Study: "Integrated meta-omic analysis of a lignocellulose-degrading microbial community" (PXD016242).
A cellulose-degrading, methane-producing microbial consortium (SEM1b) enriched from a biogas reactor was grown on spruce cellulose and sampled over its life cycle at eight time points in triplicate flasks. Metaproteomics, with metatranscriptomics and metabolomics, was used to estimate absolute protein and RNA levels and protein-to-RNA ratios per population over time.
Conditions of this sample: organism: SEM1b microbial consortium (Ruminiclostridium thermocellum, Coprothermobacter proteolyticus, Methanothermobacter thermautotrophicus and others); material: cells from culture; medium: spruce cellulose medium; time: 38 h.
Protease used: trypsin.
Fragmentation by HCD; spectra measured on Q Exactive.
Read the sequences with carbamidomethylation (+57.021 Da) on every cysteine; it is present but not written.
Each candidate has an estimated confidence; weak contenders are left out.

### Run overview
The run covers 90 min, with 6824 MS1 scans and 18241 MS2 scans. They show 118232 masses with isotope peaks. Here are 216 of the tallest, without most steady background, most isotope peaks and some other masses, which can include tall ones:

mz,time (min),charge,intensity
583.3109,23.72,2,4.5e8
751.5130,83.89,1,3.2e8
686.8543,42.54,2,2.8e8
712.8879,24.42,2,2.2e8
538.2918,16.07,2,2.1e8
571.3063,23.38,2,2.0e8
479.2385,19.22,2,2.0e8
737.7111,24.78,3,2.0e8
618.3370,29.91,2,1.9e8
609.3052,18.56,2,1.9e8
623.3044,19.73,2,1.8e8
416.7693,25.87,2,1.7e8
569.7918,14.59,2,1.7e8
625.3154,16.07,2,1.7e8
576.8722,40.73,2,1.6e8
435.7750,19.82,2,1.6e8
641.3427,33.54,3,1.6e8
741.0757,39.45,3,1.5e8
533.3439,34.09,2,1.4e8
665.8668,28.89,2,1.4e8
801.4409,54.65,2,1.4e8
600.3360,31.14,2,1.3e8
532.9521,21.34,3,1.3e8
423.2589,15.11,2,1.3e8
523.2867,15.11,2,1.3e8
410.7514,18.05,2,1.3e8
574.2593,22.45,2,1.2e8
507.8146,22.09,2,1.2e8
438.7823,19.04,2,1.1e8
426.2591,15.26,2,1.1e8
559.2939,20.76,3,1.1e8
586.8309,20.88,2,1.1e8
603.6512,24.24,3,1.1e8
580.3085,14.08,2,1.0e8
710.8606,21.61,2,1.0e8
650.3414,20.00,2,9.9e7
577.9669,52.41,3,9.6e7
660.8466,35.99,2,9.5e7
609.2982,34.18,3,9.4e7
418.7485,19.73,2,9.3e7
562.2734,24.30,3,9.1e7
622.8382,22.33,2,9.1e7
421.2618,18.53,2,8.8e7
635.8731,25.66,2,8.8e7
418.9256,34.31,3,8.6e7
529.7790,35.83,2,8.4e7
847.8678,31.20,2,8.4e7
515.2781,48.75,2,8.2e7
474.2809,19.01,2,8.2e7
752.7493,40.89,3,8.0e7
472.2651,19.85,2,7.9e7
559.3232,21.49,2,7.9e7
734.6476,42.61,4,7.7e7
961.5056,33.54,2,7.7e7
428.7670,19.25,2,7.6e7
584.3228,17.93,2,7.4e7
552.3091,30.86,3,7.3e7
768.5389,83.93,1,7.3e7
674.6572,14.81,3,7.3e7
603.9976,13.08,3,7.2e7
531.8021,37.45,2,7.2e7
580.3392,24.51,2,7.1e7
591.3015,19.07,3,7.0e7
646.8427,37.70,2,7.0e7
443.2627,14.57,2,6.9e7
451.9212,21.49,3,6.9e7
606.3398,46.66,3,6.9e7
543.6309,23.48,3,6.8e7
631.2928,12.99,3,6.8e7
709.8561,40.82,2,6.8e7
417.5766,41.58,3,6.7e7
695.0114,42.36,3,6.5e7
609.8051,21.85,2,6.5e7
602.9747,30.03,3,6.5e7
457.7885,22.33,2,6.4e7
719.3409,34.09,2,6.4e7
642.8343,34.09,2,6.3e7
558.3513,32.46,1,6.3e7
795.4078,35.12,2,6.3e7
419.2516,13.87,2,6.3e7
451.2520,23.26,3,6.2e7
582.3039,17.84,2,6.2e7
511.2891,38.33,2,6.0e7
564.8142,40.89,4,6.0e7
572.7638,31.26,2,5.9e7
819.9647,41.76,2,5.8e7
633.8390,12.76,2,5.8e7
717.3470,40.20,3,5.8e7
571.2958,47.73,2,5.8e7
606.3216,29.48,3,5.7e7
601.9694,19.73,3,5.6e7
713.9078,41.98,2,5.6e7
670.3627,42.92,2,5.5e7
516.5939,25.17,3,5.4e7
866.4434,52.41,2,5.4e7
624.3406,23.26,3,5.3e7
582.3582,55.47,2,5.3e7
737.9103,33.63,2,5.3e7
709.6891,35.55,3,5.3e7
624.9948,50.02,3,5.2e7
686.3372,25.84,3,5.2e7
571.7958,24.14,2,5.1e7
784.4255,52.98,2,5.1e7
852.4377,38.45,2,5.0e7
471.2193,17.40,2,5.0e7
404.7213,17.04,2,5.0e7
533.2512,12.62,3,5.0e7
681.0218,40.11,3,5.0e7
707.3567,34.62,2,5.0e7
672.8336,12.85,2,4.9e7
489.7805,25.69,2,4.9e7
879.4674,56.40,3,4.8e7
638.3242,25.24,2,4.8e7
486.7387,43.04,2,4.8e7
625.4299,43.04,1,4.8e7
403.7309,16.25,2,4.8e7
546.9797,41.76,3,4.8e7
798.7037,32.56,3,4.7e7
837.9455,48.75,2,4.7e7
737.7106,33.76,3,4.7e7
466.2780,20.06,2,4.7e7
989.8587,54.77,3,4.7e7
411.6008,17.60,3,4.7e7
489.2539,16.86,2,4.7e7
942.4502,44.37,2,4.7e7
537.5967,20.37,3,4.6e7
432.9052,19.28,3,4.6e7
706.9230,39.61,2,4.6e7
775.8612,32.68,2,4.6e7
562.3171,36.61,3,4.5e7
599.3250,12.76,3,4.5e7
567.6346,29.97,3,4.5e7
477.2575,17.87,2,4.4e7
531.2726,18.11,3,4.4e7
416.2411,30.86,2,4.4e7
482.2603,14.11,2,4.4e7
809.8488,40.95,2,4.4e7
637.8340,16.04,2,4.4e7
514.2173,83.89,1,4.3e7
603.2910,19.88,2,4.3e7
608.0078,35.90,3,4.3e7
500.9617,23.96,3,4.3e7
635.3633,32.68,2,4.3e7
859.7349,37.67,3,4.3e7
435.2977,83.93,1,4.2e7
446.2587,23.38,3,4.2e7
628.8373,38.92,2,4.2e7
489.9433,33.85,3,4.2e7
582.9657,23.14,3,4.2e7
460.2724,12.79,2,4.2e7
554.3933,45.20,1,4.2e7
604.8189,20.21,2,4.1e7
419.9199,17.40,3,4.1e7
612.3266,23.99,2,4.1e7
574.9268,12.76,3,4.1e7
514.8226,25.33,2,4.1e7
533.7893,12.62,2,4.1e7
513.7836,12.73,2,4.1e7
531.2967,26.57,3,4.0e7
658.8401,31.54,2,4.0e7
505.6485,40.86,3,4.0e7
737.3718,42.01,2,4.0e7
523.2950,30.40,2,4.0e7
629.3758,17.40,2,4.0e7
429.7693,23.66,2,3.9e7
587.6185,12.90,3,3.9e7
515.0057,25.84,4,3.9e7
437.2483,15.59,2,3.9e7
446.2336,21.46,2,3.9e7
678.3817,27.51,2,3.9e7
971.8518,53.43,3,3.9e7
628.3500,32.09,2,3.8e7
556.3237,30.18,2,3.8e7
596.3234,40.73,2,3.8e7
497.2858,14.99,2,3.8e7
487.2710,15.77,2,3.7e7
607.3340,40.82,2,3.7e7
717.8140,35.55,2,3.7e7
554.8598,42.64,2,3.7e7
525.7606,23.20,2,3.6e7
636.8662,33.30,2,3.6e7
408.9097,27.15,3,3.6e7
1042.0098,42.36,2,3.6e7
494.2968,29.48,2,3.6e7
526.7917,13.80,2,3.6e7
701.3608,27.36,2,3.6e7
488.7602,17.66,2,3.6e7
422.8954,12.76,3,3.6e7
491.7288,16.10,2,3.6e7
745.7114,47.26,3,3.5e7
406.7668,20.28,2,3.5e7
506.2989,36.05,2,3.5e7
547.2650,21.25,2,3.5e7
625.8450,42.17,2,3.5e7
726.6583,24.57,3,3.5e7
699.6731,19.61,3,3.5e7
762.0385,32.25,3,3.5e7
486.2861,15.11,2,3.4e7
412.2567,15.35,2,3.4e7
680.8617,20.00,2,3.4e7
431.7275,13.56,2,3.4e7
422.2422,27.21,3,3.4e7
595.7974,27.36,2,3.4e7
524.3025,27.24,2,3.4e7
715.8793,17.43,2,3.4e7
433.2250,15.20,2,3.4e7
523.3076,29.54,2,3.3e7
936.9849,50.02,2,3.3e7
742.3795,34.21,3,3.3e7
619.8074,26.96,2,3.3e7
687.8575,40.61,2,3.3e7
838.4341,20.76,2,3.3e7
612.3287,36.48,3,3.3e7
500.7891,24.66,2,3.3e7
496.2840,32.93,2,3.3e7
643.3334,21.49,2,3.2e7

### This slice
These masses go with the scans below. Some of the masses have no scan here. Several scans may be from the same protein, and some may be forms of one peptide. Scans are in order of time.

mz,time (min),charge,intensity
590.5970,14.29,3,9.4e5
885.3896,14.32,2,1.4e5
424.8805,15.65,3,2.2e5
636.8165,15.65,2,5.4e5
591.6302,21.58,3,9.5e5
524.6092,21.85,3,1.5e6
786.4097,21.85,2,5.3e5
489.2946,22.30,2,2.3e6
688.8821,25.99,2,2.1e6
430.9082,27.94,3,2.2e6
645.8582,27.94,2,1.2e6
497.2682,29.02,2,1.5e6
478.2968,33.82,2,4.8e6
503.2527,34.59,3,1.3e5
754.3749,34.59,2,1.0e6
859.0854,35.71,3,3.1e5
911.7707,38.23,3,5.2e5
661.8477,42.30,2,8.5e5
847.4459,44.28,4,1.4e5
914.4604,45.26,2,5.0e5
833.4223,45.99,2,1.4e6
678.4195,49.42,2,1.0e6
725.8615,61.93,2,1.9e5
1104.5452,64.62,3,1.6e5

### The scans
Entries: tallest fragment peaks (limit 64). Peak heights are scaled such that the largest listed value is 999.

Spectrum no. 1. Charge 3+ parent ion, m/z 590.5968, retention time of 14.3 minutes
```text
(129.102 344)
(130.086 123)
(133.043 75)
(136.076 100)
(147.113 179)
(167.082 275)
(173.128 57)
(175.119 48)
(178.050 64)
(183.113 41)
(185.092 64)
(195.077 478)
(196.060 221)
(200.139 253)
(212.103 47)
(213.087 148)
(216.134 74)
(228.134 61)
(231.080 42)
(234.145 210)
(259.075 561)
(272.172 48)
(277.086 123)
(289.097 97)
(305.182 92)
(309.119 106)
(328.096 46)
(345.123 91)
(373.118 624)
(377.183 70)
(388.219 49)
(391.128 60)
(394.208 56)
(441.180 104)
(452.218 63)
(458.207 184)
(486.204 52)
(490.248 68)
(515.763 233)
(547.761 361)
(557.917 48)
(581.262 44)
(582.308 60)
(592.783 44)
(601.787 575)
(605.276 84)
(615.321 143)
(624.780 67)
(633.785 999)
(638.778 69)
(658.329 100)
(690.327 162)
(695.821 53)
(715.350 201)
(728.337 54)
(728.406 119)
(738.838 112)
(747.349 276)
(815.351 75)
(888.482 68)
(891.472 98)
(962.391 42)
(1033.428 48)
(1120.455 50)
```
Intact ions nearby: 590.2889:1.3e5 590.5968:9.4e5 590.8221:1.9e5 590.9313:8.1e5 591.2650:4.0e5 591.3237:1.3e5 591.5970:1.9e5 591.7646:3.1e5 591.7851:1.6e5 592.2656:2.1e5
Assigned peaks: 147.113 -> y1+ +K, 234.145 -> y2+ +S, 305.182 -> y3+ +A, 452.218 -> y4+ +M[Oxidation], 581.262 -> y5+ +E, 490.248 -> y8++ +RLE, 547.761 -> y9++ +D, 605.276 -> y10++ +D, 633.785 -> y11++ +G, 690.327 -> y12++ +I, 747.349 -> y13++ +N, 277.086 -> b2+ +EM[Oxidation], 391.128 -> b3+ +N, 129.102 -> y1-H2O+, 130.086 -> y1-NH3+, 216.134 -> y2-H2O+, 388.219 -> y4-CH4SO+, 515.763 -> y9-CH4SO++, 601.787 -> y11-CH4SO++, 624.780 -> y11-H2O++, 658.329 -> y12-CH4SO++, 715.350 -> y13-CH4SO++, 738.838 -> y13-NH3++, 213.087 -> b2-CH4SO+, 259.075 -> b2-H2O+, 373.118 -> b3-H2O+, 486.204 -> b4-H2O+, 200.139 -> int. NI-CO, 228.134 -> int. NI
Interpretation: EM[Oxidation]NIGDDRLEEM[Oxidation]ASK
Confidence: 99%
From: Iron-containing alcohol dehydrogenase (Cthe_0101, A3DBL3, Acetivibrio thermocellus)

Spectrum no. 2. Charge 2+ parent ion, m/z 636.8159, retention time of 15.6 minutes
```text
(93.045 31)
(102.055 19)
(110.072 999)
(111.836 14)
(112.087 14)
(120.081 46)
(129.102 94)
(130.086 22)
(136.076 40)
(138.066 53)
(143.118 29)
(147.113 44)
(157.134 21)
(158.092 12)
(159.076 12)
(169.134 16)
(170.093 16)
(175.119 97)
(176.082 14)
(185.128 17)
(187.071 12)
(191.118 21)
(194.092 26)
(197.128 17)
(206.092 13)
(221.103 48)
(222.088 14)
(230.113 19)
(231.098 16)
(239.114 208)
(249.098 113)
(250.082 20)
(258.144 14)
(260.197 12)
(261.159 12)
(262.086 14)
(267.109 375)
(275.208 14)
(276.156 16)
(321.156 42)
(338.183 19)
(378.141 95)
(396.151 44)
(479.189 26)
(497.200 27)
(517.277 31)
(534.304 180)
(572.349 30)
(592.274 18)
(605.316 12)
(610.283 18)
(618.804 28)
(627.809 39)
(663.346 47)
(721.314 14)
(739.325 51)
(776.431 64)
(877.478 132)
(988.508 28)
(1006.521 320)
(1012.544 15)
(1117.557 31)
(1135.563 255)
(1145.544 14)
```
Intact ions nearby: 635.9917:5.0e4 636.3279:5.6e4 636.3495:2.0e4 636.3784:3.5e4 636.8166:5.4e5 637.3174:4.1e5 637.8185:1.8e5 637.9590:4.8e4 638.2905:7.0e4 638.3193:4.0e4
Assigned peaks: 175.119 -> y1+ +R, 338.183 -> y2+ +Y, 534.304 -> y4+ +PV, 663.346 -> y5+ +E, 776.431 -> y6+ +L, 877.478 -> y7+ +T, 1006.521 -> y8+ +E, 1135.563 -> y9+ +E, 267.109 -> b2+ +HE, 396.151 -> b3+ +E, 497.200 -> b4+ +T, 610.283 -> b5+ +L, 739.325 -> b6+ +E, 158.092 -> y1-NH3+, 321.156 -> y2-NH3+, 517.277 -> y4-NH3+, 988.508 -> y8-H2O+, 1117.557 -> y9-H2O+, 249.098 -> b2-H2O+, 378.141 -> b3-H2O+, 479.189 -> b4-H2O+, 592.274 -> b5-H2O+, 721.314 -> b6-H2O+, 239.114 -> a2+, 627.809 -> p-H2O++, 169.134 -> int. PV-CO, 197.128 -> int. PV, 231.098 -> int. ET, 102.055 -> immonium E, 110.072 -> immonium H, 112.087 -> immonium R-NH3, 136.076 -> immonium Y
Interpretation: HEETLEPVYR
Confidence: 99%
From: Aspartokinase (Cthe_1375, A3DF78, Acetivibrio thermocellus)

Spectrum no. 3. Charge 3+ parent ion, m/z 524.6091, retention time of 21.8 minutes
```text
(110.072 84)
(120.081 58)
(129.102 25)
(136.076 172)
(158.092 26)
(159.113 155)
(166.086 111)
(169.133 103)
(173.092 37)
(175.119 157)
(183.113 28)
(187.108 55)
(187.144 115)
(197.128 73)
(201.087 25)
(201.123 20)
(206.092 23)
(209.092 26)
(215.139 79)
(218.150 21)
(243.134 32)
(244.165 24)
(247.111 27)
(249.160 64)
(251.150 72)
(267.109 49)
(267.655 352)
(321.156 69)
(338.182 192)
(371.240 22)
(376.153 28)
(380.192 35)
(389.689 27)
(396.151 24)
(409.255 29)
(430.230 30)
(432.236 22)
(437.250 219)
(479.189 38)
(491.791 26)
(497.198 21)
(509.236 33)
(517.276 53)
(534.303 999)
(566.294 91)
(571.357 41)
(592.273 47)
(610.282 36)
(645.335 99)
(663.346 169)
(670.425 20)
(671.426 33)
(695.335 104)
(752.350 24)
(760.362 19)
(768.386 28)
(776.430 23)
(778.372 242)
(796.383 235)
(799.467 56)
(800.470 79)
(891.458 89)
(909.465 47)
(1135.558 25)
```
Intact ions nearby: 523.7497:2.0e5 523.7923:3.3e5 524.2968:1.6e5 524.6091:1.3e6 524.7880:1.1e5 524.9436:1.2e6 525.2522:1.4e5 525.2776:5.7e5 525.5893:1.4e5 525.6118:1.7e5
Against scan 2, the neutral mass is about 299.19 Da heavier. Recurring here: scan 2's y1+, y2+, y4+, y5+ and y6+. Shifted by that mass: scan 2's b2+ to 566.294 (b5+ here), b3+ to 695.335 (b6+ here), b4+ to 796.383 (b7+ here), b5+ to 909.465 (b8+ here).
Assigned peaks: 175.119 -> y1+ +R, 338.182 -> y2+ +Y, 534.303 -> y4+ +PV, 267.655 -> y4++, 663.346 -> y5+ +E, 776.430 -> y6+ +L, 187.108 -> b2+ +SV, 437.250 -> b4+ +LH, 566.294 -> b5+ +E, 695.335 -> b6+ +E, 796.383 -> b7+ +T, 909.465 -> b8+ +L, 1135.558 -> b10+ +EP, 158.092 -> y1-NH3+, 321.156 -> y2-NH3+, 517.276 -> y4-NH3+, 645.335 -> y5-H2O+, 778.372 -> b7-H2O+, 389.689 -> b7-H2O++, 891.458 -> b8-H2O+, 159.113 -> a2+, 409.255 -> a4+, 768.386 -> a7+, 169.133 -> int. PV-CO, 187.144 -> int. TL-CO, 197.128 -> int. PV, 215.139 -> int. TL, 243.134 -> int. LE, 251.150 -> int. LH, 267.109 -> int. HE, 380.192 -> int. LHE, 396.151 -> int. HEE, 497.198 -> int. HEET, 509.236 -> int. LHEE, 110.072 -> immonium H, 136.076 -> immonium Y
Interpretation: SVLHEETLEPVYR
Confidence: 99%
From: Aspartokinase (Cthe_1375, A3DF78, Acetivibrio thermocellus)

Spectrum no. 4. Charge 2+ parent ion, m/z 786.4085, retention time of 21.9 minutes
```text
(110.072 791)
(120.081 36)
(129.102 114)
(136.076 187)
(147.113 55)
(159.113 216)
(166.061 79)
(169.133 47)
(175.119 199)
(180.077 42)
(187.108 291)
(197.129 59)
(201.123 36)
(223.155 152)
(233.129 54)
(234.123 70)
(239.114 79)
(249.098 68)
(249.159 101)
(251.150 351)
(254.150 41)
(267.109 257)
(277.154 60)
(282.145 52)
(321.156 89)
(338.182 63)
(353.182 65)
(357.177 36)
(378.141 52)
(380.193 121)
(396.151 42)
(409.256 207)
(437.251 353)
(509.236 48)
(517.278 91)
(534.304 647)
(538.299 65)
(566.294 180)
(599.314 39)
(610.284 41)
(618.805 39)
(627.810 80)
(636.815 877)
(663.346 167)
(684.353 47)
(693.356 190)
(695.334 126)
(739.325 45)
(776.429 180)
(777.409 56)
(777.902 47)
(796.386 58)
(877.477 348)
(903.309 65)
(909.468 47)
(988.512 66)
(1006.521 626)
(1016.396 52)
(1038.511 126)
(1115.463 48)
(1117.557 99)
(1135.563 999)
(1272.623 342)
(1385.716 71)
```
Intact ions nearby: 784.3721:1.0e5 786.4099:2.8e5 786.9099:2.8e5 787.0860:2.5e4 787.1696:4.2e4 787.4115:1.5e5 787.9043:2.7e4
The same neutral mass as scan 3, at another charge and at about the same time. Recurring here: scan 3's b7+, b8+, b10+, y1+, y2+, y4+, y5+ and y6+.
Assigned peaks: 175.119 -> y1+ +R, 338.182 -> y2+ +Y, 534.304 -> y4+ +PV, 663.346 -> y5+ +E, 776.429 -> y6+ +L, 877.477 -> y7+ +T, 1006.521 -> y8+ +E, 1272.623 -> y10+ +HE, 636.815 -> y10++, 1385.716 -> y11+ +L, 693.356 -> y11++, 187.108 -> b2+ +SV, 437.251 -> b4+ +LH, 566.294 -> b5+ +E, 695.334 -> b6+ +E, 796.386 -> b7+ +T, 909.468 -> b8+ +L, 1038.511 -> b9+ +E, 1135.563 -> b10+ +P, 321.156 -> y2-NH3+, 517.278 -> y4-NH3+, 988.512 -> y8-H2O+, 627.810 -> y10-H2O++, 684.353 -> y11-H2O++, 1117.557 -> b10-H2O+, 159.113 -> a2+, 409.256 -> a4+, 538.299 -> a5+, 777.409 -> p-H2O++, 169.133 -> int. PV-CO, 197.129 -> int. PV, 223.155 -> int. LH-CO, 239.114 -> int. HE-CO, 249.098 -> int. HE-H2O, 251.150 -> int. LH, 267.109 -> int. HE, 378.141 -> int. HEE-H2O, 380.193 -> int. LHE, 396.151 -> int. HEE, 509.236 -> int. LHEE, 110.072 -> immonium H, 136.076 -> immonium Y
Interpretation: SVLHEETLEPVYR
Confidence: 99%
From: Aspartokinase (Cthe_1375, A3DF78, Acetivibrio thermocellus)

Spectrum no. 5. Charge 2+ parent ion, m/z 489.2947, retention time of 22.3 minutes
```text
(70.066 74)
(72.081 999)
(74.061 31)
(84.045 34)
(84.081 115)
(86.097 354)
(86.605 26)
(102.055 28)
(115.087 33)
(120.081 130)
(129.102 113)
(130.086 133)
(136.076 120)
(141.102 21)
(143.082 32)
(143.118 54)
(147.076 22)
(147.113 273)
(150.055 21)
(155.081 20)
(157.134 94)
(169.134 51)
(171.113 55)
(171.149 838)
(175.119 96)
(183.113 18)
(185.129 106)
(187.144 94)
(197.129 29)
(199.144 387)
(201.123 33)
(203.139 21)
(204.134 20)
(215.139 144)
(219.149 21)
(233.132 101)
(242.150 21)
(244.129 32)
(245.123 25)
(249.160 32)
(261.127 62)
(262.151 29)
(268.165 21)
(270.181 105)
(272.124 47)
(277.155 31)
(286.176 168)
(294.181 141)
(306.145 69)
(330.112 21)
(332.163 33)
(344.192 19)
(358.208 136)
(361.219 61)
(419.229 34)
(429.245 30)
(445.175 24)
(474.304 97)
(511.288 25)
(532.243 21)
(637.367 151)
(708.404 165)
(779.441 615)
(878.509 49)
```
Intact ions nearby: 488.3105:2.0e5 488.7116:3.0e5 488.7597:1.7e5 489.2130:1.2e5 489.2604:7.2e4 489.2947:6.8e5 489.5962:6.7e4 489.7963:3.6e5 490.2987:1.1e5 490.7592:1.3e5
Assigned peaks: 175.119 -> y1+ +R, 262.151 -> y2+ +S, 361.219 -> y3+ +V, 474.304 -> y4+ +L, 637.367 -> y5+ +Y, 708.404 -> y6+ +A, 779.441 -> y7+ +A, 878.509 -> y8+ +V, 199.144 -> b2+ +VV, 270.181 -> b3+ +A, 245.123 -> y2-NH3+, 344.192 -> y3-NH3+, 171.149 -> a2+, 115.087 -> int. AA-CO, 143.082 -> int. AA, 143.118 -> int. VA-CO, 171.113 -> int. VA, 242.150 -> int. VAA, 249.160 -> int. YL-CO, 277.155 -> int. YL, 306.145 -> int. AAY, 419.229 -> int. AAYL, 72.081 -> immonium V, 86.097 -> immonium L/I, 136.076 -> immonium Y
Interpretation: VVAAYLVSR
Confidence: 99%
From: Aspartokinase (Cthe_1375, A3DF78, Acetivibrio thermocellus)

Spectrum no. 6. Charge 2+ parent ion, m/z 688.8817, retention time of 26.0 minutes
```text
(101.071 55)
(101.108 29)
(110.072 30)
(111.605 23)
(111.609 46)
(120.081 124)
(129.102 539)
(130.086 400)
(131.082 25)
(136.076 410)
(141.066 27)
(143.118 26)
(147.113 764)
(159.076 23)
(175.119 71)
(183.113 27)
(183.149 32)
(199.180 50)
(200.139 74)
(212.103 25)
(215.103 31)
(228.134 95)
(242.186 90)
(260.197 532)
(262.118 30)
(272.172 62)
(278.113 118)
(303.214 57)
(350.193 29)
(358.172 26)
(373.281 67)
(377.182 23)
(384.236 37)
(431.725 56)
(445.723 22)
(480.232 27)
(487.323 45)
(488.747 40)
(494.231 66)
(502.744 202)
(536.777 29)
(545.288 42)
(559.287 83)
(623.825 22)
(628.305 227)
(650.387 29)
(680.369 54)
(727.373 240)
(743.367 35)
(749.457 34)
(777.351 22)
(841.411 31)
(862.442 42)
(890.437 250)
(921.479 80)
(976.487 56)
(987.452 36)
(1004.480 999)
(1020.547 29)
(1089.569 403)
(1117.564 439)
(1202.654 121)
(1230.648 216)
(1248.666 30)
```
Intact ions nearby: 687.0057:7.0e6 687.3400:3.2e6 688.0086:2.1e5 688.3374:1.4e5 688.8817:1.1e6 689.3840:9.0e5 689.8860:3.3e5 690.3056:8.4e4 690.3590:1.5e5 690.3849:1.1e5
Assigned peaks: 147.113 -> y1+ +K, 260.197 -> y2+ +L, 373.281 -> y3+ +I, 487.323 -> y4+ +N, 650.387 -> y5+ +Y, 749.457 -> y6+ +V, 228.134 -> b2+ +LN, 384.236 -> b3+ +R, 628.305 -> b5+ +ED, 727.373 -> b6+ +V, 890.437 -> b7+ +Y, 445.723 -> b7++, 1004.480 -> b8+ +N, 502.744 -> b8++, 1117.564 -> b9+ +I, 559.287 -> b9++, 1230.648 -> b10+ +L, 129.102 -> y1-H2O+, 130.086 -> y1-NH3+, 242.186 -> y2-H2O+, 623.825 -> y10-NH3++, 987.452 -> b8-NH3+, 494.231 -> b8-NH3++, 200.139 -> a2+, 862.442 -> a7+, 976.487 -> a8+, 1089.569 -> a9+, 1202.654 -> a10+, 680.369 -> p-NH3++, 215.103 -> int. DV, 278.113 -> int. YN, 377.182 -> int. VYN, 101.108 -> immonium K, 136.076 -> immonium Y
Interpretation: LNREDVYNILK
Confidence: 99%
From: Iron-containing alcohol dehydrogenase (Cthe_0101, A3DBL3, Acetivibrio thermocellus)

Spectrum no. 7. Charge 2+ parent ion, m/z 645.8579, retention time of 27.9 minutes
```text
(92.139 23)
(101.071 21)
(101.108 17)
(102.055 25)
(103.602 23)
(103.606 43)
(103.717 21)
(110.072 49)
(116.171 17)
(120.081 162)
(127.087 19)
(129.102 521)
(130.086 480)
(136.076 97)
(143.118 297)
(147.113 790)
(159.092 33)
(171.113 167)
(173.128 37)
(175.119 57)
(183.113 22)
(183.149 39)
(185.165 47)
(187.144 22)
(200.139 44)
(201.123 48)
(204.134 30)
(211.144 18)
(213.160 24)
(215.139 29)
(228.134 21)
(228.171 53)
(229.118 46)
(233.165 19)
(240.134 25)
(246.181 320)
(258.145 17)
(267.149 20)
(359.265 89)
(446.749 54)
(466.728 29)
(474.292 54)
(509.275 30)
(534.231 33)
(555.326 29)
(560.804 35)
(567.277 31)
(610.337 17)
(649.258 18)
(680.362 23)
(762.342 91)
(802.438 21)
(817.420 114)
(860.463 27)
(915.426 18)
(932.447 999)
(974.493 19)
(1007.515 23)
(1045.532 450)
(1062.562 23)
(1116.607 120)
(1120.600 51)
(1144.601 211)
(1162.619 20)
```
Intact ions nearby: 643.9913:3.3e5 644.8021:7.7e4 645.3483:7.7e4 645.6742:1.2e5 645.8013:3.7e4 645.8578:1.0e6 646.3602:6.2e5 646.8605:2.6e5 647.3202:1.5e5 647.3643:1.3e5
Assigned peaks: 147.113 -> y1+ +K, 246.181 -> y2+ +V, 359.265 -> y3+ +I, 474.292 -> y4+ +D, 446.749 -> y7++ +RFD, 1007.515 -> y8+ +D, 1120.600 -> y9+ +I, 560.804 -> y9++, 610.337 -> y10++ +V, 171.113 -> b2+ +AV, 555.326 -> b5+ +IDR, 817.420 -> b7+ +FD, 932.447 -> b8+ +D, 466.728 -> b8++, 1045.532 -> b9+ +I, 1144.601 -> b10+ +V, 129.102 -> y1-H2O+, 130.086 -> y1-NH3+, 228.171 -> y2-H2O+, 915.426 -> b8-NH3+, 143.118 -> a2+, 1116.607 -> a10+, 185.165 -> int. VI-CO, 201.123 -> int. ID-CO, 213.160 -> int. VI, 229.118 -> int. ID, 534.231 -> int. DRFD, 101.108 -> immonium K, 120.081 -> immonium F
Interpretation: AVIDRFDDIVK
Confidence: 99%
From: Aspartokinase (Cthe_1375, A3DF78, Acetivibrio thermocellus)

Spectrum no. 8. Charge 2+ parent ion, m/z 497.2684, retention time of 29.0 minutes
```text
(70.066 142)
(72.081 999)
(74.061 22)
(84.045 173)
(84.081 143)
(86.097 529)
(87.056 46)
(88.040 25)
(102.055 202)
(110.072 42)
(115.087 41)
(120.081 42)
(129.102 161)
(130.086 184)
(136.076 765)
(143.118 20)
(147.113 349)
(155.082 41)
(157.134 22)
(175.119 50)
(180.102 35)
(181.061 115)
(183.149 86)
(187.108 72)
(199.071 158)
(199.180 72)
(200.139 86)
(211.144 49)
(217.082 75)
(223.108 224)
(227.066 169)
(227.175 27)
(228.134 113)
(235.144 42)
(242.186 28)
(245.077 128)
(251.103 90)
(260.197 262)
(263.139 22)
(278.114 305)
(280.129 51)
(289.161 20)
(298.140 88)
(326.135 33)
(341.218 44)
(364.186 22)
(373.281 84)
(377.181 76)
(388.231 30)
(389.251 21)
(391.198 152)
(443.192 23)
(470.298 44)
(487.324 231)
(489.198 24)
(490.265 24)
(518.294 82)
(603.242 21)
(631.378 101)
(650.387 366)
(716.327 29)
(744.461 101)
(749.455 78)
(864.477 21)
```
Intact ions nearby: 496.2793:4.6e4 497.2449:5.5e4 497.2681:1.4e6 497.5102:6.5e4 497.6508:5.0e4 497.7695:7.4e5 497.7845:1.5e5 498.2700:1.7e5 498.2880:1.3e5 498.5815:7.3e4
Relative to scan 6, the neutral mass is about 383.23 Da lighter. Shared peaks include that scan's y1+, y2+, y3+, y4+, y5+ and y6+. Shifted by that mass: scan 6's b5+ to 245.077 (b2+ here).
Assigned peaks: 147.113 -> y1+ +K, 260.197 -> y2+ +L, 373.281 -> y3+ +I, 487.324 -> y4+ +N, 650.387 -> y5+ +Y, 749.455 -> y6+ +V, 864.477 -> y7+ +D, 245.077 -> b2+ +ED, 129.102 -> y1-H2O+, 130.086 -> y1-NH3+, 242.186 -> y2-H2O+, 470.298 -> y4-NH3+, 227.066 -> b2-H2O+, 326.135 -> b3-H2O+, 489.198 -> b4-H2O+, 603.242 -> b5-H2O+, 716.327 -> b6-H2O+, 102.055 -> a1+, 217.082 -> a2+, 199.180 -> int. IL-CO, 200.139 -> int. NI-CO, 227.175 -> int. IL, 228.134 -> int. NI, 235.144 -> int. VY-CO, 263.139 -> int. VY, 278.114 -> int. YN, 341.218 -> int. NIL, 377.181 -> int. VYN, 391.198 -> int. YNI, 490.265 -> int. VYNI, 72.081 -> immonium V, 84.045 -> immonium E-H2O, 84.081 -> immonium K-NH3, 86.097 -> immonium L/I, 87.056 -> immonium N, 88.040 -> immonium D, 136.076 -> immonium Y
Interpretation: EDVYNILK
Confidence: 99%
From: Iron-containing alcohol dehydrogenase (Cthe_0101, A3DBL3, Acetivibrio thermocellus)

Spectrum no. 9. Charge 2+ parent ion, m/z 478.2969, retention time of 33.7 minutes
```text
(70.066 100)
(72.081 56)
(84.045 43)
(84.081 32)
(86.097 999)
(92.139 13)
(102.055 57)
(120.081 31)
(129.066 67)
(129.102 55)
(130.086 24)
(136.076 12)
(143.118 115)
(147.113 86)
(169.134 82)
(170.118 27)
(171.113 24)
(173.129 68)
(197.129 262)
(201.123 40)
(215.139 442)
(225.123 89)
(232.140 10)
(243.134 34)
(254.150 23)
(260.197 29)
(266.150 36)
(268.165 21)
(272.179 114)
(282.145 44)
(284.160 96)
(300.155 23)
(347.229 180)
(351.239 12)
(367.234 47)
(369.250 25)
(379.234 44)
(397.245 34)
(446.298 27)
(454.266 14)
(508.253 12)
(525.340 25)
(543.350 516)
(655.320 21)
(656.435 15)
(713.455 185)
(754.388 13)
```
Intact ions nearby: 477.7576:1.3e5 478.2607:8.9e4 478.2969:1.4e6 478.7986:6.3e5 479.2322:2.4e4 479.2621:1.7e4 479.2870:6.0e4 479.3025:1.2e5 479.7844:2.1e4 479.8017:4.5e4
Assigned peaks: 147.113 -> y1+ +K, 260.197 -> y2+ +L, 347.229 -> y3+ +S, 446.298 -> y4+ +V, 543.350 -> y5+ +P, 272.179 -> y5++, 656.435 -> y6+ +L, 713.455 -> y7+ +G, 243.134 -> b2+ +EI, 300.155 -> b3+ +G, 129.102 -> y1-H2O+, 130.086 -> y1-NH3+, 525.340 -> y5-H2O+, 225.123 -> b2-H2O+, 282.145 -> b3-H2O+, 102.055 -> a1+, 215.139 -> a2+, 143.118 -> int. IG-CO, 169.134 -> int. PV-CO, 171.113 -> int. IG, 173.129 -> int. SL-CO, 197.129 -> int. PV, 201.123 -> int. SL, 266.150 -> int. PVS-H2O, 268.165 -> int. GLP, 284.160 -> int. PVS, 367.234 -> int. GLPV, 397.245 -> int. LPVS, 70.066 -> immonium P, 72.081 -> immonium V, 84.045 -> immonium E-H2O, 84.081 -> immonium K-NH3, 86.097 -> immonium L/I
Interpretation: EIGLPVSLK
Confidence: 99%
From: Iron-containing alcohol dehydrogenase (Cthe_0101, A3DBL3, Acetivibrio thermocellus)

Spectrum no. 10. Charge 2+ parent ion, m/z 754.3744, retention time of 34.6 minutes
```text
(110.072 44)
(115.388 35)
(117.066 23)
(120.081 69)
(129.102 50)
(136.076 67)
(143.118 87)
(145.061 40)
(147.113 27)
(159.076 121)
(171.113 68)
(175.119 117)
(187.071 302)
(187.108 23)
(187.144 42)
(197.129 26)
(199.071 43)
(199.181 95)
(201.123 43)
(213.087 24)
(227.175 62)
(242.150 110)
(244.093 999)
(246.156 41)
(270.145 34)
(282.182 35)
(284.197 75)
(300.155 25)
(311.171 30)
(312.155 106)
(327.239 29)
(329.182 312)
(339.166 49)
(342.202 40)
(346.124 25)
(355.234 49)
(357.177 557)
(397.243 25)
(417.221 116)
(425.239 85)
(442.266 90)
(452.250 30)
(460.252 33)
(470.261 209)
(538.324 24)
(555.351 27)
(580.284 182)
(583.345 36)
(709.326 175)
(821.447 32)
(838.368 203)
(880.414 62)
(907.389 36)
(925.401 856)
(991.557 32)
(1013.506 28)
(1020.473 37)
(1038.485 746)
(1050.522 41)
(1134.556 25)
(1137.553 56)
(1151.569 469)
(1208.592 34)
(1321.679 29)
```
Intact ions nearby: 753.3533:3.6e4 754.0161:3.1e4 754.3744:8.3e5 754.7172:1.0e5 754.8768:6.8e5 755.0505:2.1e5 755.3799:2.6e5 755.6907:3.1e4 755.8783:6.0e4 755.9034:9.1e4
Assigned peaks: 175.119 -> y1+ +R, 246.156 -> y2+ +A, 417.221 -> y4+ +GN, 580.284 -> y5+ +Y, 709.326 -> y6+ +E, 838.368 -> y7+ +E, 925.401 -> y8+ +S, 1038.485 -> y9+ +L, 1151.569 -> y10+ +L, 1321.679 -> y12+ +GL, 187.071 -> b2+ +DA, 244.093 -> b3+ +G, 357.177 -> b4+ +L, 470.261 -> b5+ +L, 583.345 -> b6+ +L, 907.389 -> y8-H2O+, 1020.473 -> y9-H2O+, 339.166 -> b4-H2O+, 452.250 -> b5-H2O+, 159.076 -> a2+, 329.182 -> a4+, 442.266 -> a5+, 555.351 -> a6+, 143.118 -> int. GL-CO, 171.113 -> int. GL, 199.181 -> int. LL-CO, 201.123 -> int. LS, 227.175 -> int. LL, 242.150 -> int. AGL, 284.197 -> int. GLL, 346.124 -> int. SEE, 355.234 -> int. AGLL, 136.076 -> immonium Y
Interpretation: DAGLLLSEEYGNAR
Confidence: 99%
From: Aspartokinase (Cthe_1375, A3DF78, Acetivibrio thermocellus)

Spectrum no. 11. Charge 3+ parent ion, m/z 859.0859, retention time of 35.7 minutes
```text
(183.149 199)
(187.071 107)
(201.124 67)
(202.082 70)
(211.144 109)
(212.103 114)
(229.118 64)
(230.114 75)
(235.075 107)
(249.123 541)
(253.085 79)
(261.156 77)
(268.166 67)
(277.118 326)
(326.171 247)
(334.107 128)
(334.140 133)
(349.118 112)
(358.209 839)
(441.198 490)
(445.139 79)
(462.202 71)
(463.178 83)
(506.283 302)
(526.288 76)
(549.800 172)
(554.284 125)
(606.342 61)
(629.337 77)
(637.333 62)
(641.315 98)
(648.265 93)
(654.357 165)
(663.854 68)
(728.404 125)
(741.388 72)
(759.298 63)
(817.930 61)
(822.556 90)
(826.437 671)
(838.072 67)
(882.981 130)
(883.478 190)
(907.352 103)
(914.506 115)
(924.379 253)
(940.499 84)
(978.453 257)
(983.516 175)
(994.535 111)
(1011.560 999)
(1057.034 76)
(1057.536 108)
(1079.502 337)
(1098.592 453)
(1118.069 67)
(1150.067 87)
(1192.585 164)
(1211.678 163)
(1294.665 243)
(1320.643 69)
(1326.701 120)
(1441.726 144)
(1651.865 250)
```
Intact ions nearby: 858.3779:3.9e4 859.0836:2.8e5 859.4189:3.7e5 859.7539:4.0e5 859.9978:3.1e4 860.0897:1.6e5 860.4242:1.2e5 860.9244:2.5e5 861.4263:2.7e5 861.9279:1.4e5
Assigned peaks: 261.156 -> y2+ +NK, 358.209 -> y3+ +P, 629.337 -> y5+ +RD, 728.404 -> y6+ +V, 914.506 -> y8+ +SV, 1011.560 -> y9+ +P, 506.283 -> y9++, 1098.592 -> y10+ +S, 549.800 -> y10++, 1211.678 -> y11+ +L, 606.342 -> y11++, 1326.701 -> y12+ +D, 663.854 -> y12++, 1441.726 -> y13+ +D, 1651.865 -> y15+ +PI, 826.437 -> y15++, 882.981 -> y16++ +L, 983.516 -> y18++ +SN, 1057.034 -> y19++ +M[Oxidation], 1150.067 -> y21++ +GE, 277.118 -> b2+ +FE, 334.140 -> b3+ +G, 463.178 -> b4+ +E, 924.379 -> b8+, 994.535 -> y9-NH3+, 817.930 -> y15-NH3++, 1118.069 -> y21-CH4SO++, 907.352 -> b8-NH3+, 249.123 -> a2+, 183.149 -> int. LP-CO, 187.071 -> int. EG, 201.124 -> int. LS, 202.082 -> int. SN, 211.144 -> int. LP, 212.103 -> int. PN, 229.118 -> int. ID, 235.075 -> int. M[Oxidation]S, 326.171 -> int. PID, 334.107 -> int. GEM[Oxidation], 349.118 -> int. M[Oxidation]SN, 441.198 -> int. PIDD, 462.202 -> int. M[Oxidation]SNL, 554.284 -> int. PIDDL, 641.315 -> int. PIDDLS, 654.357 -> int. PSVVRD, 883.478 -> y16++ 13C, 1057.536 -> y19++ 13C
Interpretation: FEGEM[Oxidation]SNLPIDDLSPSVVRDPNK
Confidence: 99%
From: Hydrogenase, Fe-only (Cthe_0342, A3DCA1, Acetivibrio thermocellus)

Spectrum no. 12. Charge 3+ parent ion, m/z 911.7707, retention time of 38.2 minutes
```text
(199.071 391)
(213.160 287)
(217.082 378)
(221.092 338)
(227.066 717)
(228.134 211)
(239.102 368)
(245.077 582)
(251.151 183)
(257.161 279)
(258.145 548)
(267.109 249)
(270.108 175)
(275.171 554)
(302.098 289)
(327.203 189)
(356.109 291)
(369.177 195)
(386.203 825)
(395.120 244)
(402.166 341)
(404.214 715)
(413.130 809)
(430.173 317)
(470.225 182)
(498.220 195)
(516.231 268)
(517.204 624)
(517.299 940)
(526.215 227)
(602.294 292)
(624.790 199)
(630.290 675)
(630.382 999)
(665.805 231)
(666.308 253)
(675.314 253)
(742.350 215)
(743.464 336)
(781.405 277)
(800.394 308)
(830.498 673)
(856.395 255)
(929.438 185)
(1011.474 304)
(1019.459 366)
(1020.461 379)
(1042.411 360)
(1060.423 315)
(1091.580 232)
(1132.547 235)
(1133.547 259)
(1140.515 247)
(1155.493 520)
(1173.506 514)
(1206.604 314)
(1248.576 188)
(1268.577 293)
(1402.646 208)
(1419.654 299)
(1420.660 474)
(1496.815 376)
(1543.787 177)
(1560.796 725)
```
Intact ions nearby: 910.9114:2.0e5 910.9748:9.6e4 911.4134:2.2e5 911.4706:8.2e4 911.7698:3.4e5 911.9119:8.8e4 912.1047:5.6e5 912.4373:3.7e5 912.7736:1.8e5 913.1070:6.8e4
Assigned peaks: 275.171 -> y2+ +QK, 404.214 -> y3+ +E, 517.299 -> y4+ +I, 630.382 -> y5+ +I, 743.464 -> y6+ +I, 830.498 -> y7+ +S, 1091.580 -> y9+ +NM[Oxidation], 1206.604 -> y10+ +D, 1560.796 -> y14+, 245.077 -> b2+ +ED, 1060.423 -> b9+, 1173.506 -> b10+ +I, 257.161 -> y2-H2O+, 258.145 -> y2-NH3+, 386.203 -> y3-H2O+, 227.066 -> b2-H2O+, 356.109 -> b3-H2O+, 413.130 -> b4-H2O+, 526.215 -> b5-H2O+, 1042.411 -> b9-H2O+, 1155.493 -> b10-H2O+, 217.082 -> a2+, 251.151 -> int. HI, 267.109 -> int. EH, 302.098 -> int. DEG, 430.173 -> int. YEH, 470.225 -> int. PSGID, 517.204 -> int. SYEH
Interpretation: EDEGLSYEHIPSGIDNM[Oxidation]SIIIEQK
Confidence: 90%
From: Aspartokinase (Cthe_1375, A3DF78, Acetivibrio thermocellus)

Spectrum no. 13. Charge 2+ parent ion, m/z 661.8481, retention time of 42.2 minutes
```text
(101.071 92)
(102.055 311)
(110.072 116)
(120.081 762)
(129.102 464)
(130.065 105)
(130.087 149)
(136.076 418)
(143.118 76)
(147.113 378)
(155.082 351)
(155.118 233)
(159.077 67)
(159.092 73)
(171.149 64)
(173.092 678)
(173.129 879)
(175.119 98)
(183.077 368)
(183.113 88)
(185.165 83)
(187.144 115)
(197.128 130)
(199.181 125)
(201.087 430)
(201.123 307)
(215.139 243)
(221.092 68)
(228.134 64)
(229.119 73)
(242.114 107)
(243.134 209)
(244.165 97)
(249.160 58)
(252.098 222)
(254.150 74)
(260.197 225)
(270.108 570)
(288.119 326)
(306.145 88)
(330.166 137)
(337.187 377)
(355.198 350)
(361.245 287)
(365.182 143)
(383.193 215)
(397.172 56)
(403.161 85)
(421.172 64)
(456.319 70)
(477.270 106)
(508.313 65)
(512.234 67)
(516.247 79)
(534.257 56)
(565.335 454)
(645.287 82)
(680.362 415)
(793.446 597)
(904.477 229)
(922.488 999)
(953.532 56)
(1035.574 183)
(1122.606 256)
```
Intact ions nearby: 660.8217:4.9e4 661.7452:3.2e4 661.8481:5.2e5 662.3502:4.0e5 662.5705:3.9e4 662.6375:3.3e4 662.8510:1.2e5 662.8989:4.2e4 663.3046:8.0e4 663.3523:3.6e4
Assigned peaks: 147.113 -> y1+ +K, 260.197 -> y2+ +L, 361.245 -> y3+ +T, 508.313 -> y4+ +F, 565.335 -> y5+ +G, 680.362 -> y6+ +D, 793.446 -> y7+ +L, 922.488 -> y8+ +E, 1035.574 -> y9+ +I, 1122.606 -> y10+ +S, 201.087 -> b2+ +EA, 288.119 -> b3+ +S, 129.102 -> y1-H2O+, 130.087 -> y1-NH3+, 904.477 -> y8-H2O+, 183.077 -> b2-H2O+, 270.108 -> b3-H2O+, 383.193 -> b4-H2O+, 512.234 -> b5-H2O+, 102.055 -> a1+, 173.092 -> a2+, 159.077 -> int. AS, 173.129 -> int. SI-CO, 183.113 -> int. SI-H2O, 187.144 -> int. TL-CO, 197.128 -> int. TL-H2O, 201.123 -> int. SI, 215.139 -> int. TL, 229.119 -> int. LD, 243.134 -> int. IE, 306.145 -> int. GFT, 330.166 -> int. SIE, 421.172 -> int. DGFT, 120.081 -> immonium F
Interpretation: EASIELDGFTLK
Confidence: 99%
From: Hydrogenase, Fe-only (Cthe_0342, A3DCA1, Acetivibrio thermocellus)

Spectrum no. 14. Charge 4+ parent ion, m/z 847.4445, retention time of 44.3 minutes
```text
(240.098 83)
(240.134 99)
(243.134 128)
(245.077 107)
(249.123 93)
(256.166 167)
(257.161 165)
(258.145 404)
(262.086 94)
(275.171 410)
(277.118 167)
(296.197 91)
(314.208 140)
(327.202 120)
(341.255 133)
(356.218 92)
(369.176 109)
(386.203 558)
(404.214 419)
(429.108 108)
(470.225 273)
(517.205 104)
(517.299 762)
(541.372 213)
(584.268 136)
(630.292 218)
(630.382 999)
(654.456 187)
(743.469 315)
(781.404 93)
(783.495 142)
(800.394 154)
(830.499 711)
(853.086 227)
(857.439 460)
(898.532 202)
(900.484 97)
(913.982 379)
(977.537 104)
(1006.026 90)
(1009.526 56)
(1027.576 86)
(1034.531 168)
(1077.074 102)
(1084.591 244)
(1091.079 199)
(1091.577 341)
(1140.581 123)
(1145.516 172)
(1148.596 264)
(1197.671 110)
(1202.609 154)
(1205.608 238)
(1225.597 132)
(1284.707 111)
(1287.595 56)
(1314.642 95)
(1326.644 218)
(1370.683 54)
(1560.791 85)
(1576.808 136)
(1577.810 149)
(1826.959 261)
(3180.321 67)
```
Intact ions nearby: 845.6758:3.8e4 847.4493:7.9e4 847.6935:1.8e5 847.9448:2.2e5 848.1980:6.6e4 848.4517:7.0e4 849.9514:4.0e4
Relative to scan 12, the neutral mass is about 653.46 Da heavier. The peaks in common include that scan's y2+, y3+, y4+, y5+, y6+, y7+, y9+ and y14+. Moved by the same mass: that scan's b2+ to 898.532 (b8+ here), b10+ to 1826.959 (b16+ here).
Assigned peaks: 275.171 -> y2+ +QK, 404.214 -> y3+ +E, 517.299 -> y4+ +I, 630.382 -> y5+ +I, 743.469 -> y6+ +I, 830.499 -> y7+ +S, 977.537 -> y8+ +M[Oxidation], 1091.577 -> y9+ +N, 1560.791 -> y14+, 341.255 -> b3+ +KVL, 541.372 -> b5+ +SI, 654.456 -> b6+ +L, 783.495 -> b7+ +E, 898.532 -> b8+ +D, 1027.576 -> b9+ +E, 1084.591 -> b10+ +G, 1197.671 -> b11+ +L, 1284.707 -> b12+ +S, 1576.808 -> b14+ +YE, 857.439 -> b15++ +H, 1826.959 -> b16+ +I, 913.982 -> b16++, 1006.026 -> b18++ +PS, 1034.531 -> b19++ +G, 1091.079 -> b20++ +I, 1148.596 -> b21++ +D, 1205.608 -> b22++ +N, 853.086 -> b23+++ +M[Oxidation], 257.161 -> y2-H2O+, 258.145 -> y2-NH3+, 386.203 -> y3-H2O+, 1370.683 -> b25-NH3++, 243.134 -> int. LE, 245.077 -> int. ED, 262.086 -> int. NM[Oxidation], 296.197 -> int. LSI-H2O, 314.208 -> int. LSI, 356.218 -> int. ILE, 470.225 -> int. PSGID, 517.205 -> int. SYEH, 584.268 -> int. PSGIDN, 1577.810 -> b14+ 13C
Interpretation: KVLSILEDEGLSYEHIPSGIDNM[Oxidation]SIIIEQK
Confidence: 99%
From: Aspartokinase (Cthe_1375, A3DF78, Acetivibrio thermocellus)

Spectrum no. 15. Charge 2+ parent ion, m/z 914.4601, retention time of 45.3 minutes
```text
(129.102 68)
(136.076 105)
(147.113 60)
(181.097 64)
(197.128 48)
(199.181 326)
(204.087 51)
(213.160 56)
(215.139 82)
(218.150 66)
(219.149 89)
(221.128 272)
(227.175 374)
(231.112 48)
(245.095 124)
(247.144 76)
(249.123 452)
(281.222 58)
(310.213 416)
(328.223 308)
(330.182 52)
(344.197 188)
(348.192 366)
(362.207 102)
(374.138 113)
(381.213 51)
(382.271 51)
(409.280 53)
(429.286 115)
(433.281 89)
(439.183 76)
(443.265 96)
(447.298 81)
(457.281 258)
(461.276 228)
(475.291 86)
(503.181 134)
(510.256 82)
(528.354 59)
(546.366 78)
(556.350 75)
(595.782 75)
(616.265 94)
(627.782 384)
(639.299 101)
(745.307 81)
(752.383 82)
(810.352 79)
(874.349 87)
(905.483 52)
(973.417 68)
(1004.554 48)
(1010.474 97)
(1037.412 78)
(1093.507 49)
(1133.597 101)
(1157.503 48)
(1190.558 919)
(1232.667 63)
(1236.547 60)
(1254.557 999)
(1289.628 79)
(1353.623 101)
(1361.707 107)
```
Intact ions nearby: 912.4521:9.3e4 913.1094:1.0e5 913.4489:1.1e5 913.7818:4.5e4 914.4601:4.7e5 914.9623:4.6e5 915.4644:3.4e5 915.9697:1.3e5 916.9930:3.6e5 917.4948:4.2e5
Assigned peaks: 147.113 -> y1+ +K, 218.150 -> y2+ +A, 381.213 -> y3+ +Y, 510.256 -> y4+ +E, 639.299 -> y5+ +E, 752.383 -> y6+ +I, 1010.474 -> y8+ +EE, 1157.503 -> y9+ +M[Oxidation], 1254.557 -> y10+ +P, 627.782 -> y10++, 1353.623 -> y11+ +V, 227.175 -> b2+ +LL, 328.223 -> b3+ +T, 475.291 -> b4+ +F, 129.102 -> y1-H2O+, 1093.507 -> y9-CH4SO+, 1190.558 -> y10-CH4SO+, 1236.547 -> y10-H2O+, 595.782 -> y10-CH4SO++, 1289.628 -> y11-CH4SO+, 310.213 -> b3-H2O+, 457.281 -> b4-H2O+, 556.350 -> b5-H2O+, 199.181 -> a2+, 447.298 -> a4+, 197.128 -> int. VP, 215.139 -> int. LT, 219.149 -> int. FV-CO, 221.128 -> int. TF-CO, 231.112 -> int. TF-H2O, 245.095 -> int. PM[Oxidation], 247.144 -> int. FV, 249.123 -> int. TF, 330.182 -> int. TFV-H2O, 344.197 -> int. FVP, 348.192 -> int. TFV, 362.207 -> int. LTF, 374.138 -> int. PM[Oxidation]E, 461.276 -> int. LTFV, 503.181 -> int. PM[Oxidation]EE, 616.265 -> int. PM[Oxidation]EEI, 745.307 -> int. PM[Oxidation]EEIE, 136.076 -> immonium Y
Interpretation: LLTFVPM[Oxidation]EEIEEYAK
Confidence: 99%
From: Tyrosine--tRNA ligase (tyrS, A3DDC9, Acetivibrio thermocellus)

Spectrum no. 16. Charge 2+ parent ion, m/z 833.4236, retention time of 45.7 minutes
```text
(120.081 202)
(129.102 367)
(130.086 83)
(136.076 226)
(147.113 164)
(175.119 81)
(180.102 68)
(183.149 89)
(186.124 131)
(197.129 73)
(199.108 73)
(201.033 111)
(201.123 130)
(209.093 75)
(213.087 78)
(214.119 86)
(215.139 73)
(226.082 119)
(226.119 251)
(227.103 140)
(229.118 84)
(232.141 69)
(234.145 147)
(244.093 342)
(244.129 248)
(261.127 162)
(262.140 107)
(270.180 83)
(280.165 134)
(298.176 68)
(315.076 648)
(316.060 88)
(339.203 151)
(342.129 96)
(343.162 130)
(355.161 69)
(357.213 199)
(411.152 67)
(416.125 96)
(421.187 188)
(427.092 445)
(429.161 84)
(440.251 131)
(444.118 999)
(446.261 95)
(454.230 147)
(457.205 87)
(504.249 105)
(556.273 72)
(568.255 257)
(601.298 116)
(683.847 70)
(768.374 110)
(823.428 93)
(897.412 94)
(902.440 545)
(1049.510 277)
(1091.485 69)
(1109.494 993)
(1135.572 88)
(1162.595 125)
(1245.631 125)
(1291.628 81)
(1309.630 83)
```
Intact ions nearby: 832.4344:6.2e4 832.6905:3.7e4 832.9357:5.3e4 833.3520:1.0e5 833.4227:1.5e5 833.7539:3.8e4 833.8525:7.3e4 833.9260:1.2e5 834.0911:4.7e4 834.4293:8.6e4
Assigned peaks: 147.113 -> y1+ +K, 234.145 -> y2+ +S, 454.230 -> y4+ +GY, 601.298 -> y5+ +F, 902.440 -> y8+ +PGF, 1049.510 -> y9+ +F, 1162.595 -> y10+ +I, 1309.630 -> y11+ +M[Oxidation], 244.129 -> b2+ +DK, 357.213 -> b3+ +I, 504.249 -> b4+ +M[Oxidation], 129.102 -> y1-H2O+, 130.086 -> y1-NH3+, 1245.631 -> y11-CH4SO+, 1291.628 -> y11-H2O+, 226.119 -> b2-H2O+, 227.103 -> b2-NH3+, 339.203 -> b3-H2O+, 440.251 -> b4-CH4SO+, 120.081 -> immonium F, 136.076 -> immonium Y
Interpretation: DKIM[Oxidation]IFPGFFGYSK
Confidence: 99%
From: Aspartokinase (Cthe_1375, A3DF78, Acetivibrio thermocellus)

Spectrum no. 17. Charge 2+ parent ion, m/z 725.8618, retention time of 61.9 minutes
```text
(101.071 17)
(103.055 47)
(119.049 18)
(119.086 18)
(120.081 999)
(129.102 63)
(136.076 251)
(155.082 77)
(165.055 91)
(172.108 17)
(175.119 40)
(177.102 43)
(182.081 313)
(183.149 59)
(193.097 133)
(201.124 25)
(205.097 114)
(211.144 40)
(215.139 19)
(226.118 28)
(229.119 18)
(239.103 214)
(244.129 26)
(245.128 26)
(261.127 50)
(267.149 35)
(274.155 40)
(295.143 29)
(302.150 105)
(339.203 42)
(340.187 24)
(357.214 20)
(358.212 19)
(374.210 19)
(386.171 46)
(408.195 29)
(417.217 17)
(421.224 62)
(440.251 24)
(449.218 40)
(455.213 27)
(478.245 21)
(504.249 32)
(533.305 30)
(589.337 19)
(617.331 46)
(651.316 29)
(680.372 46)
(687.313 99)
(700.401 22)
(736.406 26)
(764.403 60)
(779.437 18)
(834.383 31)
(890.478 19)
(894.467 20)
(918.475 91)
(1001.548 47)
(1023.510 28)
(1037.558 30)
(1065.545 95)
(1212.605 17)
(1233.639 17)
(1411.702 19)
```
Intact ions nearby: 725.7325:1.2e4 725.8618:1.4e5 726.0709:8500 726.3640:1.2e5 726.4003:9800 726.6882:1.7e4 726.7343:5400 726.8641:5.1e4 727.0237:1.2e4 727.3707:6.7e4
Compared with scan 16, this peptide measures about 215.12 Da lighter. Recurring here: that scan's b2+, b3+ and b4+. Shifted by that mass: that scan's y4+ to 239.103 (y2+ here), y5+ to 386.171 (y3+ here), y8+ to 687.313 (y6+ here), y9+ to 834.383 (y7+ here).
Assigned peaks: 182.081 -> y1+ +Y, 239.103 -> y2+ +G, 386.171 -> y3+ +F, 687.313 -> y6+ +PGF, 834.383 -> y7+ +F, 244.129 -> b2+ +DK, 357.214 -> b3+ +I, 504.249 -> b4+ +M[Oxidation], 617.331 -> b5+ +I, 764.403 -> b6+ +F, 918.475 -> b8+ +PG, 1065.545 -> b9+ +F, 1212.605 -> b10+ +F, 226.118 -> b2-H2O+, 339.203 -> b3-H2O+, 340.187 -> b3-NH3+, 440.251 -> b4-CH4SO+, 700.401 -> b6-CH4SO+, 1001.548 -> b9-CH4SO+, 589.337 -> a5+, 736.406 -> a6+, 890.478 -> a8+, 155.082 -> int. PG, 177.102 -> int. GF-CO, 205.097 -> int. GF, 245.128 -> int. FP, 261.127 -> int. IM[Oxidation], 267.149 -> int. FF-CO, 295.143 -> int. FF, 302.150 -> int. FPG, 358.212 -> int. IFP, 374.210 -> int. IM[Oxidation]I, 408.195 -> int. M[Oxidation]IF, 449.218 -> int. FPGF, 120.081 -> immonium F, 136.076 -> immonium Y
Interpretation: DKIM[Oxidation]IFPGFFGY
Confidence: 99%
From: Aspartokinase (Cthe_1375, A3DF78, Acetivibrio thermocellus)

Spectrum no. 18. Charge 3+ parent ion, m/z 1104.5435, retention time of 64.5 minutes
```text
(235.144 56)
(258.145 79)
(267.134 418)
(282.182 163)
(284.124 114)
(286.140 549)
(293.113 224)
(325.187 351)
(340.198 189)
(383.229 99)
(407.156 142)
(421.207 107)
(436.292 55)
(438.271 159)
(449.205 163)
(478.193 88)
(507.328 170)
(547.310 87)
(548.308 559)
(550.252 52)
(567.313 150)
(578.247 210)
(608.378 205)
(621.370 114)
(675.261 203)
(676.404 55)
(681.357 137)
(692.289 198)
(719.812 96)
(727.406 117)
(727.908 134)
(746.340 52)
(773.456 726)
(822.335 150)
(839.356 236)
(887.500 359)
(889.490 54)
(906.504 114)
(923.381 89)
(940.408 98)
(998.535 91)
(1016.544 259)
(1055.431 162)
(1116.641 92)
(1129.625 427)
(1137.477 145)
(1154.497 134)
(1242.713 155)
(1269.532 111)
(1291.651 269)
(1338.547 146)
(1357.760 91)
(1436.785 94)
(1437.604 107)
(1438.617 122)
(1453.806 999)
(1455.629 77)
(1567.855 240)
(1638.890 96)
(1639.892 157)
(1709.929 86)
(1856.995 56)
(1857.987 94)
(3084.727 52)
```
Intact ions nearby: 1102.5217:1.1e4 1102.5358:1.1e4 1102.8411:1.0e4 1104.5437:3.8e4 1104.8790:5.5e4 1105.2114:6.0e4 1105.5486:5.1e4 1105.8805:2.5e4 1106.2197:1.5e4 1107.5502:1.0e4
Assigned peaks: 267.134 -> y2+ +TF, 548.308 -> y5+ +PIA, 676.404 -> y6+ +K, 773.456 -> y7+ +P, 887.500 -> y8+ +N, 1016.544 -> y9+ +E, 1129.625 -> y10+ +I, 1242.713 -> y11+ +I, 1453.806 -> y13+ +PN, 727.406 -> y13++, 1567.855 -> y14+ +N, 1638.890 -> y15+ +A, 1709.929 -> y16+ +A, 1856.995 -> y17+ +F, 286.140 -> b3+ +ADV, 449.205 -> b4+ +Y, 578.247 -> b5+ +E, 692.289 -> b6+ +N, 839.356 -> b7+ +F, 940.408 -> b8+ +T, 1055.431 -> b9+ +D, 1154.497 -> b10+ +V, 1269.532 -> b11+ +D, 1455.629 -> b13+ +SV, 998.535 -> y9-H2O+, 1436.785 -> y13-NH3+, 675.261 -> b6-NH3+, 822.335 -> b7-NH3+, 923.381 -> b8-NH3+, 1137.477 -> b10-NH3+, 1338.547 -> b12-H2O+, 1437.604 -> b13-H2O+, 1438.617 -> b13-NH3+, 258.145 -> a3+, 421.207 -> a4+, 550.252 -> a5+, 282.182 -> int. PIA, 293.113 -> int. YE, 325.187 -> int. PNI, 340.198 -> int. NPK, 383.229 -> int. PIAT, 407.156 -> int. YEN, 436.292 -> int. PKPI, 438.271 -> int. PNII, 478.193 -> int. NFTD, 507.328 -> int. PKPIA, 567.313 -> int. PNIIE, 608.378 -> int. PKPIAT, 681.357 -> int. PNIIEN, 727.908 -> y13++ 13C, 1639.892 -> y15+ 13C, 1857.987 -> y17+ 13C
Interpretation: ADVYENFTDVDSVFAANPNIIENPKPIATF
Confidence: 99%
From: Aspartokinase (Cthe_1375, A3DF78, Acetivibrio thermocellus)

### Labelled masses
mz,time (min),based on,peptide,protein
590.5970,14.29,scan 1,EM[Oxidation]NIGDDRLEEM[Oxidation]ASK,Iron-containing alcohol dehydrogenase (A3DBL3)
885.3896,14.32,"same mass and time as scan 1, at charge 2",EM[Oxidation]NIGDDRLEEM[Oxidation]ASK,Iron-containing alcohol dehydrogenase (A3DBL3)
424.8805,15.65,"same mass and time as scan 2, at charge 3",HEETLEPVYR,Aspartokinase (A3DF78)
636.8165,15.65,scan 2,HEETLEPVYR,Aspartokinase (A3DF78)
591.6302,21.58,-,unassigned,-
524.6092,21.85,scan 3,SVLHEETLEPVYR,Aspartokinase (A3DF78)
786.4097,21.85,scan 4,SVLHEETLEPVYR,Aspartokinase (A3DF78)
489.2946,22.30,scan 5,VVAAYLVSR,Aspartokinase (A3DF78)
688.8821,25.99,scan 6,LNREDVYNILK,Iron-containing alcohol dehydrogenase (A3DBL3)
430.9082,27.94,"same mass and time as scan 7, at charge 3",AVIDRFDDIVK,Aspartokinase (A3DF78)
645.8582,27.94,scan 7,AVIDRFDDIVK,Aspartokinase (A3DF78)
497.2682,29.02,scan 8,EDVYNILK,Iron-containing alcohol dehydrogenase (A3DBL3)
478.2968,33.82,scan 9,EIGLPVSLK,Iron-containing alcohol dehydrogenase (A3DBL3)
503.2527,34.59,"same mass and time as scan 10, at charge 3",DAGLLLSEEYGNAR,Aspartokinase (A3DF78)
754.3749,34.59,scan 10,DAGLLLSEEYGNAR,Aspartokinase (A3DF78)
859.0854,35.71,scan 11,FEGEM[Oxidation]SNLPIDDLSPSVVRDPNK,"Hydrogenase, Fe-only (A3DCA1)"
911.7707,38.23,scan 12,EDEGLSYEHIPSGIDNM[Oxidation]SIIIEQK,Aspartokinase (A3DF78)
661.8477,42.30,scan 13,EASIELDGFTLK,"Hydrogenase, Fe-only (A3DCA1)"
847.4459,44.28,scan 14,KVLSILEDEGLSYEHIPSGIDNM[Oxidation]SIIIEQK,Aspartokinase (A3DF78)
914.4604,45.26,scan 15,LLTFVPM[Oxidation]EEIEEYAK,tyrS
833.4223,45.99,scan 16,DKIM[Oxidation]IFPGFFGYSK,Aspartokinase (A3DF78)
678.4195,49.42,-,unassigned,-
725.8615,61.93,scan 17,DKIM[Oxidation]IFPGFFGY,Aspartokinase (A3DF78)
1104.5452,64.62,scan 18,ADVYENFTDVDSVFAANPNIIENPKPIATF,Aspartokinase (A3DF78)

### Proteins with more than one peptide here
- Scans 1, 6, 8 and 9: 4 peptides of Iron-containing alcohol dehydrogenase (Cthe_0101, A3DBL3, Acetivibrio thermocellus). These scans cover residues 338-361 and 376-386 of its 389 residues.
- Scans 2, 3, 4, 5, 7, 10, 12, 14, 16, 17 and 18: 10 peptides of Aspartokinase (Cthe_1375, A3DF78, Acetivibrio thermocellus). These scans cover residues 71-81, 126-134, 145-158, 174-187, 212-241, 255-267 and 326-355 of its 449 residues.
- Scans 11 and 13: 2 peptides of Hydrogenase, Fe-only (Cthe_0342, A3DCA1, Acetivibrio thermocellus). These scans cover residues 125-147 and 457-468 of its 582 residues.